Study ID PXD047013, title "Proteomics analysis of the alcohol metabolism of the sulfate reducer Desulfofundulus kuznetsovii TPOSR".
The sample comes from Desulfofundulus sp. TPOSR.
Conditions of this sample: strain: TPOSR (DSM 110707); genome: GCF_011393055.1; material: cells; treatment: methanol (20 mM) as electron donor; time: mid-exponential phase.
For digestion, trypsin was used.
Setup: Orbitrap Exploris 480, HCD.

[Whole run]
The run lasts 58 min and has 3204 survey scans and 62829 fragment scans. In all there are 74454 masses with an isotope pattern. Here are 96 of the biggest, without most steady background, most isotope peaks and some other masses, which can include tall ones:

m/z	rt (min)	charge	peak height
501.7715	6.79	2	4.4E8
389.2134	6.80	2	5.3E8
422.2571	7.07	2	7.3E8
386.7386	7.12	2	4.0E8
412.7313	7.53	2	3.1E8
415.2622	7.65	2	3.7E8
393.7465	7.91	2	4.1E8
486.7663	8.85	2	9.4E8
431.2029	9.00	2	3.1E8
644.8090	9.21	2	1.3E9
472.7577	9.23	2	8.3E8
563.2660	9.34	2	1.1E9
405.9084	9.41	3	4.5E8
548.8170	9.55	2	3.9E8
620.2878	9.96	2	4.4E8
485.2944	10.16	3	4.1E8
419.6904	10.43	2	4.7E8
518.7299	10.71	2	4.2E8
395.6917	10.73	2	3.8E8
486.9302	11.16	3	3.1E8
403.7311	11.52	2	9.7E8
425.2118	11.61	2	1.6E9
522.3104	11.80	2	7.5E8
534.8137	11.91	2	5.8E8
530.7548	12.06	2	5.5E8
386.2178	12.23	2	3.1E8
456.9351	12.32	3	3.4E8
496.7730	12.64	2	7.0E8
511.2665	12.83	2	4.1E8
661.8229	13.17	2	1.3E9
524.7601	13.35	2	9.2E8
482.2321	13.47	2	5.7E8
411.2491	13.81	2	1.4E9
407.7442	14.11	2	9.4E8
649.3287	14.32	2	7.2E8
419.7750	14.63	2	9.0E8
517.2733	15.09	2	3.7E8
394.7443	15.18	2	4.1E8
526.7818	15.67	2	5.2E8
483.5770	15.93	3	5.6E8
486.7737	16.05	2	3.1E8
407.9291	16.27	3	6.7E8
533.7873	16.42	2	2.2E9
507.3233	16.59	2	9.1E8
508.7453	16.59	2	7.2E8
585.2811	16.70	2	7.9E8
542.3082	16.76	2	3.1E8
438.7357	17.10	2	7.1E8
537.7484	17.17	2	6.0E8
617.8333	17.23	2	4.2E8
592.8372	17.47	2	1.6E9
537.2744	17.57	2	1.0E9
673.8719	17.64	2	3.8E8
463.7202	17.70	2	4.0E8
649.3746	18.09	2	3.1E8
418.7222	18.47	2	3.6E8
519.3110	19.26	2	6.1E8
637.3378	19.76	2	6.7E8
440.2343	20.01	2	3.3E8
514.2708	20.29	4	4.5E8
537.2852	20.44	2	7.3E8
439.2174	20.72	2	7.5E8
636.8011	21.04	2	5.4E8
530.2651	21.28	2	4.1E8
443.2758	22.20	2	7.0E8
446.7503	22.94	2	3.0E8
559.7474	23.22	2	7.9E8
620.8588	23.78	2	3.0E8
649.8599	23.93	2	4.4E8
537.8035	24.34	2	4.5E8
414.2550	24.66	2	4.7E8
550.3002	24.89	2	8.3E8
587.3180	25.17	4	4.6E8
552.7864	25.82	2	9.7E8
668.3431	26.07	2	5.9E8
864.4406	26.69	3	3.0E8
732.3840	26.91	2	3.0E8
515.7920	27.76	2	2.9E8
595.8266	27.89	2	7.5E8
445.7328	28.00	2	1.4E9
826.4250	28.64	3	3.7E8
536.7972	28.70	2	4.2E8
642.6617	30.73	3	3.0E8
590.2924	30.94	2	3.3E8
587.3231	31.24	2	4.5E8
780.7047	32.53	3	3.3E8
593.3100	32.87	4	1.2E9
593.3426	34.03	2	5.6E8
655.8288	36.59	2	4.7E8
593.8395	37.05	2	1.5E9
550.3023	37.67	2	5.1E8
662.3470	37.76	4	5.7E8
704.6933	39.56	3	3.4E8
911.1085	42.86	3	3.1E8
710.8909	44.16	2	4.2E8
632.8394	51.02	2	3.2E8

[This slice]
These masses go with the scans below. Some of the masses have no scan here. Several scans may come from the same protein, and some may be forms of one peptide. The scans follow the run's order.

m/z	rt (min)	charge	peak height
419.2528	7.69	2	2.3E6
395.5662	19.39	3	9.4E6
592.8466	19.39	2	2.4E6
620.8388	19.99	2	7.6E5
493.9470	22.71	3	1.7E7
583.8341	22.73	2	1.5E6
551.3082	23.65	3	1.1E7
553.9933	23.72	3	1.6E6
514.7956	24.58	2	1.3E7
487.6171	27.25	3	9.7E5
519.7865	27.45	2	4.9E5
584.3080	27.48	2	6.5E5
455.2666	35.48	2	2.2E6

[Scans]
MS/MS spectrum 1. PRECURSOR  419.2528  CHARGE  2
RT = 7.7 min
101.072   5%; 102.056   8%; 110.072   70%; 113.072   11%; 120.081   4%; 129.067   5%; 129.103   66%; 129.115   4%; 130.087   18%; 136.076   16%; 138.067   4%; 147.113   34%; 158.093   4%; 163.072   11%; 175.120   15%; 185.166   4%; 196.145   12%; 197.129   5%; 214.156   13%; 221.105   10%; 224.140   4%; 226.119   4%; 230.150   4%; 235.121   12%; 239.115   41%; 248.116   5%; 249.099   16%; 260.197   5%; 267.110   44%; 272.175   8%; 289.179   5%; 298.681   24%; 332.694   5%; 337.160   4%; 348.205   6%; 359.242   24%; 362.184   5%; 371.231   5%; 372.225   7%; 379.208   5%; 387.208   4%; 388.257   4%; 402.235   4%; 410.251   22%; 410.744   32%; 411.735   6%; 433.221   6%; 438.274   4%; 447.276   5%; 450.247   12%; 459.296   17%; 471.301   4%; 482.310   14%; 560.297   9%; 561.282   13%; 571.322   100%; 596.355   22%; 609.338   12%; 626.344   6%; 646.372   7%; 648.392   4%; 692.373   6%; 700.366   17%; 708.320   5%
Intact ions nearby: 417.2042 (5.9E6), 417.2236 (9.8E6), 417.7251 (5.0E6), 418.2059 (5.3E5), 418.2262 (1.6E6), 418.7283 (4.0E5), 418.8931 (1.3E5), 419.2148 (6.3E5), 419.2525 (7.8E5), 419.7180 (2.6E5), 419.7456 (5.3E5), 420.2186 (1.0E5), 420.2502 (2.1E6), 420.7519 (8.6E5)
Match: QIHAQIK
Estimated probability: 98%
Peak labels: {"110.072": "H immonium", "129.103": "y1-H2O", "147.113": "y1", "410.744": "parent-NH3++", "298.681": "y5++", "596.355": "y5", "410.251": "parent-H2O++", "130.087": "y1-NH3", "459.296": "y4", "214.156": "a2", "561.282": "b5-NH3", "450.247": "b4", "560.297": "b5-H2O", "433.221": "b4-NH3", "260.197": "y2", "362.184": "b3-NH3", "101.072": "a1", "379.208": "b3", "371.231": "y3-NH3", "230.150": "y4++", "224.140": "b2-H2O", "388.257": "y3"}

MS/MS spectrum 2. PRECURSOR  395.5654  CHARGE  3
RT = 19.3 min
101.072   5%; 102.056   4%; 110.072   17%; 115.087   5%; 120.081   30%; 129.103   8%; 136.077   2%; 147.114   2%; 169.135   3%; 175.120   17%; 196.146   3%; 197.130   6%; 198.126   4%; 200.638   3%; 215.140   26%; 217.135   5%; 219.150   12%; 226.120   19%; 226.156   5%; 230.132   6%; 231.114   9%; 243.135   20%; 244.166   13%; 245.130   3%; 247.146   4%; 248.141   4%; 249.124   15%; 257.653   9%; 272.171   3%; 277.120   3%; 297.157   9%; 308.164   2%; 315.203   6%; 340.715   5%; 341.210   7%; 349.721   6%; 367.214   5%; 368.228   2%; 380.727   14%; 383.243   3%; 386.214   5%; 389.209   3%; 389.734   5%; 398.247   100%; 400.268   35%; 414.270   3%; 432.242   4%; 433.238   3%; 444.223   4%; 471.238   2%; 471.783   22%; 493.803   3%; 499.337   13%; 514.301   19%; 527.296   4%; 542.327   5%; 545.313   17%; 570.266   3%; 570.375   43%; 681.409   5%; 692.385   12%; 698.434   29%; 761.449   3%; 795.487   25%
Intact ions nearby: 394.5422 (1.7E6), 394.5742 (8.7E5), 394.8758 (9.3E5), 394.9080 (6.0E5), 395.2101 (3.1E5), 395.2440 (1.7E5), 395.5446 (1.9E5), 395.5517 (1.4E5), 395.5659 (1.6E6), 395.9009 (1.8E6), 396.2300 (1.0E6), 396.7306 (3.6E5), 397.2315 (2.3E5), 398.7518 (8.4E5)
Match: IEFPQAVPKR
Estimated probability: 99%
Peak labels: {"398.247": "y7++", "570.375": "y5", "400.268": "y3", "120.081": "F immonium", "698.434": "y6", "215.140": "a2", "795.487": "y7", "471.783": "y8++", "243.135": "b2", "226.120": "PQ internal", "175.120": "y1", "249.124": "EF-CO internal", "499.337": "y4", "297.157": "PQA internal", "341.210": "y6-NH3++", "197.130": "VP internal", "349.721": "y6++", "681.409": "y6-NH3", "101.072": "Q immonium", "217.135": "FP-CO internal", "389.734": "y7-NH3++", "226.156": "PK internal", "198.126": "PQ-CO internal", "102.056": "E immonium", "527.296": "y9-H2O++", "444.223": "FPQA internal", "277.120": "EF internal", "245.130": "FP internal", "200.638": "y3++", "169.135": "VP-CO internal", "383.243": "y3-NH3"}

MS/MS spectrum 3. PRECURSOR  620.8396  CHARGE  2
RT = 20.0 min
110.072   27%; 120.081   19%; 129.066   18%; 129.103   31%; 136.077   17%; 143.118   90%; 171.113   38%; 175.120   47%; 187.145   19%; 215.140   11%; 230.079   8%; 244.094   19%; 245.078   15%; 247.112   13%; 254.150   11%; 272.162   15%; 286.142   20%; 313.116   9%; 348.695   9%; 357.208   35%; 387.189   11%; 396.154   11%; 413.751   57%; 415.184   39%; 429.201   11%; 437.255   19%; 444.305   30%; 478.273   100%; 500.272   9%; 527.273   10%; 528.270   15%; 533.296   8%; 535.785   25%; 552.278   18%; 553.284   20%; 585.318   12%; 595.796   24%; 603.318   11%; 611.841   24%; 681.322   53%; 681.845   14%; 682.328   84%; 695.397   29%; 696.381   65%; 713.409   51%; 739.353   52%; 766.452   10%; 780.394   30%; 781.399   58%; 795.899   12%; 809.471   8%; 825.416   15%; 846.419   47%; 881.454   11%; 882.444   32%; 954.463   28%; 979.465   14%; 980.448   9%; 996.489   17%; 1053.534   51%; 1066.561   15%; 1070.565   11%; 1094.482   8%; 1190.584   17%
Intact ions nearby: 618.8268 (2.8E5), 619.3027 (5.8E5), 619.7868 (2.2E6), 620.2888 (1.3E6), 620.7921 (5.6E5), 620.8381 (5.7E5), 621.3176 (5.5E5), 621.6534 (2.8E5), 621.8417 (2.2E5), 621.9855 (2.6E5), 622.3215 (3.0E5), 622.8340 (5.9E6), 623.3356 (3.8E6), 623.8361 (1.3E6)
Match: AVDELPGDRLR
Estimated probability: 99%
Peak labels: {"478.273": "y8++", "143.118": "a2", "696.381": "y6-NH3", "413.751": "y7++", "1053.534": "y9-NH3", "713.409": "y6", "175.120": "y1", "415.184": "b4", "171.113": "b2", "357.208": "y6++", "444.305": "y3", "695.397": "y6-H2O", "535.785": "y9++", "286.142": "b3", "245.078": "DE internal", "1066.561": "b10", "528.270": "b5", "585.318": "y10++", "387.189": "a4", "1070.565": "y9", "527.273": "y9-NH3++", "348.695": "y6-NH3++", "500.272": "a5", "809.471": "y7-NH3"}

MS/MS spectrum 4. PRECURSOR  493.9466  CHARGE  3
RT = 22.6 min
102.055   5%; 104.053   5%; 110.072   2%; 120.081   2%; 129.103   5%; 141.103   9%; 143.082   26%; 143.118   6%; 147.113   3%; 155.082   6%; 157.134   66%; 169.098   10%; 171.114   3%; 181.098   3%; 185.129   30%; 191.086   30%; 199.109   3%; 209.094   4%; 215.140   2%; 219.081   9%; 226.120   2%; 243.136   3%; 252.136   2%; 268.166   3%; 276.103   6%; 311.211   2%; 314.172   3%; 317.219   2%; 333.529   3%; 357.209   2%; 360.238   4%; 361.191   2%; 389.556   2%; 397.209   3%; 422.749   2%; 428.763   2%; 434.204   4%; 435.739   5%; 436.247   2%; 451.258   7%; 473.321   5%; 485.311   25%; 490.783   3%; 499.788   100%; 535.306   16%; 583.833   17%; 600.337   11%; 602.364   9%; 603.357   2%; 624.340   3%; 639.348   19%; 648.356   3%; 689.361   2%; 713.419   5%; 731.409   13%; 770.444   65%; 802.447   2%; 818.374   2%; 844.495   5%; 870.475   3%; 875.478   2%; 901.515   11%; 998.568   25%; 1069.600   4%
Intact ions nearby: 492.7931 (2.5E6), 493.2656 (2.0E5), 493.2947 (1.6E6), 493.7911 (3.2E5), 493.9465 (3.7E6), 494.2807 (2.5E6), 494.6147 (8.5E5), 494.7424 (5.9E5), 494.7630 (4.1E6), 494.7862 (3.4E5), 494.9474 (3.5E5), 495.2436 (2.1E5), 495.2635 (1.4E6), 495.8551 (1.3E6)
Match: AIEPAPGLEELGRK
Estimated probability: 99%
Peak labels: {"499.788": "y9++", "157.134": "a2", "185.129": "b2", "998.568": "y9", "639.348": "y12-H2O++", "583.833": "y11++", "535.306": "y10++", "731.409": "y6", "901.515": "y8", "169.098": "PA internal", "141.103": "PA-CO internal", "602.364": "y5", "451.258": "y8++", "143.118": "GL-CO internal", "155.082": "PG internal", "129.103": "y1-H2O", "844.495": "y7", "102.055": "E immonium", "473.321": "y4", "1069.600": "y10", "360.238": "y3", "490.783": "y9-H2O++", "147.113": "y1", "314.172": "b3", "268.166": "PGL internal", "243.136": "IE internal", "171.114": "GL internal", "397.209": "PGLE internal", "648.356": "y12++", "215.140": "IE-CO internal", "422.749": "y7++", "226.120": "APG internal", "389.556": "y11+++"}

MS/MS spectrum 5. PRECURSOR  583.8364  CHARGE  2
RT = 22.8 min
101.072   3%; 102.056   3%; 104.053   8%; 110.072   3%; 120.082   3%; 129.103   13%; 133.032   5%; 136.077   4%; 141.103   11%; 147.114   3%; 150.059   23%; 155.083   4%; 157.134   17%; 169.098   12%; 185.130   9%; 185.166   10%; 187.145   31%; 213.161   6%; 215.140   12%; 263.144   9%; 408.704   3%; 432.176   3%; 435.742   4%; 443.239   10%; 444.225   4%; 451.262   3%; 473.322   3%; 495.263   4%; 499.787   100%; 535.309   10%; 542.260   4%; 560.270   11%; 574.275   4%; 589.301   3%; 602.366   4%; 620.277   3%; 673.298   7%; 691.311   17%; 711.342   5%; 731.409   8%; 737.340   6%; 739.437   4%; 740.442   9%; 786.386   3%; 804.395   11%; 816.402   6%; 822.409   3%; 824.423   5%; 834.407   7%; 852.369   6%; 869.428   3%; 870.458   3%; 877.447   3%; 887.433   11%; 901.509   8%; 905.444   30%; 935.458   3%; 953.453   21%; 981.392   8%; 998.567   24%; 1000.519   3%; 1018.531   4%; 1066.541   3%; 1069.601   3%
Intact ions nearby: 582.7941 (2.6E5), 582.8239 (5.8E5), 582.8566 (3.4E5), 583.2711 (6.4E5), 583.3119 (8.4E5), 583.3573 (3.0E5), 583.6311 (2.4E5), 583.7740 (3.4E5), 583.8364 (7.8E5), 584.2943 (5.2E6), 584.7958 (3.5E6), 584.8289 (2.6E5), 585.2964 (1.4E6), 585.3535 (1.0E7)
Relative to scan 4, the neutral mass is about 313.16 Da lighter. The two peak together, so the shorter may have broken off the longer in the ion source. The peaks in common include that scan's y5, y6, y8, y8++, y9, y9++, y10 and y10++.
Match: PAPGLEELGRK
Estimated probability: 99%
Peak labels: {"499.787": "y9++", "998.567": "y9", "129.103": "y1-H2O", "169.098": "b2", "141.103": "a2", "535.309": "y10++", "901.509": "y8", "731.409": "y6", "602.366": "y5", "147.114": "y1", "473.322": "y4", "1069.601": "y10", "102.056": "E immonium", "451.262": "y8++"}

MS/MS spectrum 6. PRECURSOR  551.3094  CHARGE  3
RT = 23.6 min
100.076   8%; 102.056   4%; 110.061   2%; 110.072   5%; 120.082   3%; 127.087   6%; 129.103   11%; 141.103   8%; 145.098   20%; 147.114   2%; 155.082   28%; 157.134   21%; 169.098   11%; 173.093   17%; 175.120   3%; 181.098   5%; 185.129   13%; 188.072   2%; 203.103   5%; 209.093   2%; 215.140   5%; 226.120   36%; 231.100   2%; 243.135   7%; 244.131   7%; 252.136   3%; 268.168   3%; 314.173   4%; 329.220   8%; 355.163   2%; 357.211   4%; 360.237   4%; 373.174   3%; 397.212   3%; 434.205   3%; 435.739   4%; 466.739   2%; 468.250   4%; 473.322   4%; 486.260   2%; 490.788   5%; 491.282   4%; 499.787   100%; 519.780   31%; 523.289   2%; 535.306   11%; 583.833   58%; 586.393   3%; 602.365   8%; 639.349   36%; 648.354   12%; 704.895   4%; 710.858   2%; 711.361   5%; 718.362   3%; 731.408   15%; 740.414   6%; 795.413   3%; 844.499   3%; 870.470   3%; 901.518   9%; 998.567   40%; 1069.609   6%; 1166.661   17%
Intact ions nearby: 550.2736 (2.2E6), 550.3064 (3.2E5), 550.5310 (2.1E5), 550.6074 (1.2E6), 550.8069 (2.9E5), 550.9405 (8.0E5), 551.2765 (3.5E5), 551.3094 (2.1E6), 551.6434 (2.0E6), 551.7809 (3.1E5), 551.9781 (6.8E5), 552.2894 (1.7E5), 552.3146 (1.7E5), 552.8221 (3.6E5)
Against scan 4, this peptide measures about 172.09 Da heavier. Shared peaks include that scan's y7, y8, y9, y9++, y10, y10++, y11++ and y12++. Shifted by that mass: that scan's b2 to 357.211 (b4 here), b3 to 486.260 (b5 here).
Match: ATAIEPAPGLEELGRK
Estimated probability: 99%
Peak labels: {"499.787": "y9++", "583.833": "y11++", "998.567": "y9", "639.349": "y12-H2O++", "226.120": "b3-H2O", "155.082": "b2-H2O", "157.134": "AI-CO internal", "145.098": "a2", "173.093": "b2", "1166.661": "y11", "731.408": "y6", "185.129": "AI internal", "648.354": "y12++", "169.098": "PA internal", "535.306": "y10++", "129.103": "y1-H2O", "901.518": "y8", "141.103": "PA-CO internal", "602.365": "y5", "329.220": "a4", "243.135": "IE internal", "244.131": "b3", "1069.609": "y10", "740.414": "y14++", "215.140": "IE-CO internal", "473.322": "y4", "357.211": "b4", "360.237": "y3", "314.173": "AIE internal", "704.895": "y13++", "468.250": "b5-H2O", "102.056": "E immonium", "397.212": "PGLE internal", "844.499": "y7", "268.168": "PGL internal", "486.260": "b5", "147.114": "y1"}

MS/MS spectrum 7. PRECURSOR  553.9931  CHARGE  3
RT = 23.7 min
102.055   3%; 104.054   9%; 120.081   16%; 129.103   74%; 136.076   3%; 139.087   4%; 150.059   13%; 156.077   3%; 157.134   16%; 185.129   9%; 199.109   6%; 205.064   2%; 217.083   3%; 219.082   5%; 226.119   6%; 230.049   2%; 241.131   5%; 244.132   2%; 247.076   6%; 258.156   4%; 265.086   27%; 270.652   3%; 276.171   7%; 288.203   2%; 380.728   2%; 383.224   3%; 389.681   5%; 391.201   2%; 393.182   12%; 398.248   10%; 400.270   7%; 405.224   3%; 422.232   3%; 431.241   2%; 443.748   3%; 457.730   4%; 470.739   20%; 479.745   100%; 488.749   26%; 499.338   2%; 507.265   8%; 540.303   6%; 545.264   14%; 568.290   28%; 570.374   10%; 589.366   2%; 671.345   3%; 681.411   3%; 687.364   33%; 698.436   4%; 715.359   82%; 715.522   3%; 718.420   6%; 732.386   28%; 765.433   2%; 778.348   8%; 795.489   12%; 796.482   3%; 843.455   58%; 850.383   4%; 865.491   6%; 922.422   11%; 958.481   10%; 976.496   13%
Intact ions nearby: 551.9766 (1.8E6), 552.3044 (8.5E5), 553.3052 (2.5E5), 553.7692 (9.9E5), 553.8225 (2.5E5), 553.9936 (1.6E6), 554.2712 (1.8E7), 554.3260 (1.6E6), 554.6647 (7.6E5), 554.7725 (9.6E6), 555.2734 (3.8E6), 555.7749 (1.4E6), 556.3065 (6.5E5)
Against scan 2, the neutral mass is about 475.28 Da heavier. The peaks in common include that scan's y3, y4, y5, y6, y7 and y7++. Moved by the same mass: that scan's b2 to 718.420 (b6 here).
Match: KAIYIEFPQAVPKR
Estimated probability: 90%
Peak labels: {"120.081": "F immonium", "795.489": "y7", "398.248": "y7++", "570.374": "y5", "400.270": "y3", "718.420": "b6", "865.491": "b7", "698.436": "y6", "136.076": "Y immonium", "102.055": "E immonium", "681.411": "y6-NH3", "499.338": "y4"}

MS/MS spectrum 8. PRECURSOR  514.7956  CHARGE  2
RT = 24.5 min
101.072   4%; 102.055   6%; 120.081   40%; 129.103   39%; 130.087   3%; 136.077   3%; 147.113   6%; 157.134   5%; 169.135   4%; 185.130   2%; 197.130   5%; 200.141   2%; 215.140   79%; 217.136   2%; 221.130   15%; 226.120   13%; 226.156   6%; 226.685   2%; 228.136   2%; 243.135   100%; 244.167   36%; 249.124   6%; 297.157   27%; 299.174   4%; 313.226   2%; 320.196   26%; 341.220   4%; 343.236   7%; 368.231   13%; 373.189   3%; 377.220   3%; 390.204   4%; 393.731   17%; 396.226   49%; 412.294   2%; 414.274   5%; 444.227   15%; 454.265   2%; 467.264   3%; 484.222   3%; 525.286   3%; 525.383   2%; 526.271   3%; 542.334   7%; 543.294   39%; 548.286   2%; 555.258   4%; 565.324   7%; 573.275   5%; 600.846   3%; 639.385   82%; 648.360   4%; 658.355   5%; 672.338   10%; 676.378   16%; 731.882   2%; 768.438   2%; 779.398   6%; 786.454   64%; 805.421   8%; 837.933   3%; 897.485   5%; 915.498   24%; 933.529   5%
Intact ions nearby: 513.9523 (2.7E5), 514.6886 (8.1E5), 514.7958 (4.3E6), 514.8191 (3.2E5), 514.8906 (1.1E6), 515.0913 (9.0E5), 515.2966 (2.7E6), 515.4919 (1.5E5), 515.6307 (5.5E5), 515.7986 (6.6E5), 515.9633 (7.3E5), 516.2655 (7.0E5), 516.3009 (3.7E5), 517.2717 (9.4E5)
Compared with scan 2, this peptide measures about 156.10 Da lighter. The peaks in common include scan 2's b2. Shifted by that mass: scan 2's y3 to 244.167 (y2 here), y4 to 343.236 (y3 here), y5 to 414.274 (y4 here), y6 to 542.334 (y5 here), y7 to 639.385 (y6 here).
Match: IEFPQAVPK
Estimated probability: 99%
Peak labels: {"243.135": "b2", "639.385": "y6", "215.140": "a2", "786.454": "y7", "396.226": "PQAV internal", "120.081": "F immonium", "129.103": "y1-H2O", "244.167": "y2", "297.157": "PQA internal", "320.196": "y6++", "915.498": "y8", "393.731": "y7++", "444.227": "FPQA internal", "226.120": "PQ internal", "542.334": "y5", "343.236": "y3", "226.156": "y2-H2O", "147.113": "y1", "102.055": "E immonium", "414.274": "y4", "897.485": "y8-H2O", "197.130": "VP internal", "390.204": "b3", "299.174": "QAV internal", "101.072": "Q immonium", "169.135": "VP-CO internal", "130.087": "y1-NH3", "373.189": "FPQ internal"}

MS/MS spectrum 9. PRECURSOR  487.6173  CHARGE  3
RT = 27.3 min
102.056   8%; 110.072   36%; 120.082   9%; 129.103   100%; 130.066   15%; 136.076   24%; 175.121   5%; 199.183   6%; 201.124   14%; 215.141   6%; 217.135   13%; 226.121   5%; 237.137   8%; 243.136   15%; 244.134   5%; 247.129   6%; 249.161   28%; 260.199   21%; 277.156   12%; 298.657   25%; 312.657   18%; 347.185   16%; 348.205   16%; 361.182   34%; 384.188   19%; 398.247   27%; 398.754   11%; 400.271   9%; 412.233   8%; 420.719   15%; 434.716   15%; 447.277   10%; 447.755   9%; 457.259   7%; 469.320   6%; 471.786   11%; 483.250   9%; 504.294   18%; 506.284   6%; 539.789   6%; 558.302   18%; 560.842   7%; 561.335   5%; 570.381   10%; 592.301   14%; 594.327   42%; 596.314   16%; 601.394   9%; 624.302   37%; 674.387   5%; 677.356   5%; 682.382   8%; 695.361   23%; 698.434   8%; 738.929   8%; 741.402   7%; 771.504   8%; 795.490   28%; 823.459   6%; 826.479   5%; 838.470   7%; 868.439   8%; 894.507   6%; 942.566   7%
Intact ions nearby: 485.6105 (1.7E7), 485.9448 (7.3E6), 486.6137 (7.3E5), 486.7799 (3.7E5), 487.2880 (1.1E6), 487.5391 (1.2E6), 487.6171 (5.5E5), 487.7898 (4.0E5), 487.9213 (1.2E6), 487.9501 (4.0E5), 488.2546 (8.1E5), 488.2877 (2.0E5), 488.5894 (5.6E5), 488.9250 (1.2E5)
Against scan 7, the neutral mass is about 199.13 Da lighter. The peaks in common include scan 7's y3, y5, y6, y7 and y7++.
Match: IYIEFPQAVPKR
Estimated probability: 99%
Peak labels: {"795.490": "y7", "249.161": "a2", "398.247": "y7++", "136.076": "Y immonium", "277.156": "b2", "471.786": "y8++", "570.381": "y5", "120.082": "F immonium", "400.271": "y3", "698.434": "y6", "102.056": "E immonium", "942.566": "y8", "674.387": "y11++", "175.121": "y1"}

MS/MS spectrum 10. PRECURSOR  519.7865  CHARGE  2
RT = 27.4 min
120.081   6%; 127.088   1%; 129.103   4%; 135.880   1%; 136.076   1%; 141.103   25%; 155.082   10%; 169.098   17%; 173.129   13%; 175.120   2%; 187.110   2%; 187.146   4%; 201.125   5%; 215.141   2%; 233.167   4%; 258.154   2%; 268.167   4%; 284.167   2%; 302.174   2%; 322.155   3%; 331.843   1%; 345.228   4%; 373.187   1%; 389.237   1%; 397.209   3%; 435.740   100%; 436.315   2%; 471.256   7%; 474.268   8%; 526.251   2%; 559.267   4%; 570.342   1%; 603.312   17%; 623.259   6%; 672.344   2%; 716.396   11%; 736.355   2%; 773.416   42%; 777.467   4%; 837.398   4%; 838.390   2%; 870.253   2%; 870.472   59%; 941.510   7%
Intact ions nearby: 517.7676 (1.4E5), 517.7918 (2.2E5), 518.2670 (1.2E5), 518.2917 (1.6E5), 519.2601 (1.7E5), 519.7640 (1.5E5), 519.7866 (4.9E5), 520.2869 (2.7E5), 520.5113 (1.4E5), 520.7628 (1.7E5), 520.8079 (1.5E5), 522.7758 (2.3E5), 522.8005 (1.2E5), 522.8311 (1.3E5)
Relative to scan 5, this peptide measures about 128.10 Da lighter. Shared peaks include that scan's b2. Moved by the same mass: scan 5's y4 to 345.228 (y3 here), y5 to 474.268 (y4 here), y6 to 603.312 (y5 here), y8 to 773.416 (y7 here), y9 to 870.472 (y8 here).
Match: PAPGLEELGR
Estimated probability: 99%
Peak labels: {"435.740": "y8++", "870.472": "y8", "773.416": "y7", "141.103": "a2", "603.312": "y5", "169.098": "b2", "716.396": "y6", "155.082": "PG internal", "474.268": "y4", "471.256": "y9++", "941.510": "y9", "345.228": "y3", "268.167": "PGL internal", "397.209": "PGLE internal", "175.120": "y1", "526.251": "PGLEE internal", "127.088": "PG-CO internal"}

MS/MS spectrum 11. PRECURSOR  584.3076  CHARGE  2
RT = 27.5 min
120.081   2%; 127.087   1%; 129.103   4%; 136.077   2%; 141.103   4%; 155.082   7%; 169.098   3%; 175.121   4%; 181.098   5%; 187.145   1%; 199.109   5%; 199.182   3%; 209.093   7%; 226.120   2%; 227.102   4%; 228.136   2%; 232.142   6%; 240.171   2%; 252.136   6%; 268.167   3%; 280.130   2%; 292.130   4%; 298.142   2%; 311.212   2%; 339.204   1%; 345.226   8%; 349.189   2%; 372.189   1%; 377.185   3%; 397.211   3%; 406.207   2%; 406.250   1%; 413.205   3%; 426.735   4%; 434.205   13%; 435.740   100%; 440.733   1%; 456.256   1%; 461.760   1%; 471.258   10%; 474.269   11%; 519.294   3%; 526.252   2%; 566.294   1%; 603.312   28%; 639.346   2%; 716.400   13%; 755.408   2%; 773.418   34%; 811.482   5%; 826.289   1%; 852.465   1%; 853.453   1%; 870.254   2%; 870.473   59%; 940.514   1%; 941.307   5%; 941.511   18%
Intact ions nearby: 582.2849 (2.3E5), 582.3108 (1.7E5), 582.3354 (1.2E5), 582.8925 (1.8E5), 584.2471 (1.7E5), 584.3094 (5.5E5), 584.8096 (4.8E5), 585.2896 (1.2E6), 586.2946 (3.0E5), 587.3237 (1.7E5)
Against scan 10, this peptide measures about 129.04 Da heavier. The peaks in common include that scan's y4, y5, y6, y7, y8, y8++, y9 and y9++. Shifted by that mass: that scan's b2 to 298.142 (b3 here).
Match: EPAPGLEELGR
Estimated probability: 99%
Peak labels: {"435.740": "y8++", "870.473": "y8", "773.418": "y7", "603.312": "y5", "941.511": "y9", "434.205": "b5-H2O", "716.400": "y6", "474.269": "y4", "471.258": "y9++", "345.226": "y3", "209.093": "b2-H2O", "155.082": "PG internal", "232.142": "y2", "199.109": "a2", "227.102": "b2", "141.103": "PA-CO internal", "426.735": "y8-H2O++", "175.121": "y1", "397.211": "PGLE internal", "169.098": "PA internal", "268.167": "PGL internal", "377.185": "b4-H2O", "226.120": "APG internal", "526.252": "PGLEE internal", "298.142": "b3", "755.408": "y7-H2O", "280.130": "b3-H2O", "127.087": "PG-CO internal", "339.204": "APGL internal", "853.453": "y8-NH3", "456.256": "y4-H2O", "852.465": "y8-H2O"}

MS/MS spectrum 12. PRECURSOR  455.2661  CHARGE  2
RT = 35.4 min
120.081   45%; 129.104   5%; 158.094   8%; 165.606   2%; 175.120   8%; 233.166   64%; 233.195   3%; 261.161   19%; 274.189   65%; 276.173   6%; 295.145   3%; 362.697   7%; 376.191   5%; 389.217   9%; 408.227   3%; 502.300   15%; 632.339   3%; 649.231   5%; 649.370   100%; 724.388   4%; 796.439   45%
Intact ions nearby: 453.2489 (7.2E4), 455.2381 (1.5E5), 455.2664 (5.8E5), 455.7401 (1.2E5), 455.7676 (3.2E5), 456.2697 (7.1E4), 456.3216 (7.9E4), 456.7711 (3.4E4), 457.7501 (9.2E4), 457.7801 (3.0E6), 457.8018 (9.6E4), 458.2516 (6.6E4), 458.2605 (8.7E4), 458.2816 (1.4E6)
Match: IFFIDVR
Estimated probability: 99%
Peak labels: {"649.370": "y5", "274.189": "y2", "233.166": "a2", "120.081": "F immonium", "796.439": "y6", "261.161": "b2", "502.300": "y4", "389.217": "y3", "158.094": "y1-NH3", "175.120": "y1", "376.191": "FID internal", "295.145": "FF internal", "408.227": "b3", "632.339": "y5-NH3"}

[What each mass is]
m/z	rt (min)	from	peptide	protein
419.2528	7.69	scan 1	QIHAQIK	4Fe-4S dicluster domain-containing protein (A0A6N7ISM0)
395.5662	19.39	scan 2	IEFPQAVPKR	4Fe-4S dicluster domain-containing protein (A0A6N7ISM0)
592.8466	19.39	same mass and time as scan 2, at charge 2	IEFPQAVPKR	4Fe-4S dicluster domain-containing protein (A0A6N7ISM0)
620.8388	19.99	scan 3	AVDELPGDRLR	4Fe-4S dicluster domain-containing protein (A0A6N7ISM0)
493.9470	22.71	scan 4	AIEPAPGLEELGRK	4Fe-4S dicluster domain-containing protein (A0A6N7ISM0)
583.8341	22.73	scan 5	PAPGLEELGRK	4Fe-4S dicluster domain-containing protein (A0A6N7ISM0)
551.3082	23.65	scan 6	ATAIEPAPGLEELGRK	4Fe-4S dicluster domain-containing protein (A0A6N7ISM0)
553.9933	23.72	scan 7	KAIYIEFPQAVPKR	4Fe-4S dicluster domain-containing protein (A0A6N7ISM0)
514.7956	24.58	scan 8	IEFPQAVPK	4Fe-4S dicluster domain-containing protein (A0A6N7ISM0)
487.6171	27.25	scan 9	IYIEFPQAVPKR	4Fe-4S dicluster domain-containing protein (A0A6N7ISM0)
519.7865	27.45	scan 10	PAPGLEELGR	4Fe-4S dicluster domain-containing protein (A0A6N7ISM0)
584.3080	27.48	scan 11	EPAPGLEELGR	4Fe-4S dicluster domain-containing protein (A0A6N7ISM0)
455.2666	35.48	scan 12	IFFIDVR	4Fe-4S dicluster domain-containing protein (A0A6N7ISM0)

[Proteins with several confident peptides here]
- Scans 1, 2, 3, 4, 5, 6, 7, 8, 9, 10, 11 and 12: 12 peptides of 4Fe-4S dicluster domain-containing protein (GFC01_12465, A0A6N7ISM0, Desulfofundulus thermobenzoicus). These scans cover residues 270-283, 445-451, 478-488, 510-525 and 660-666 of its 670 residues.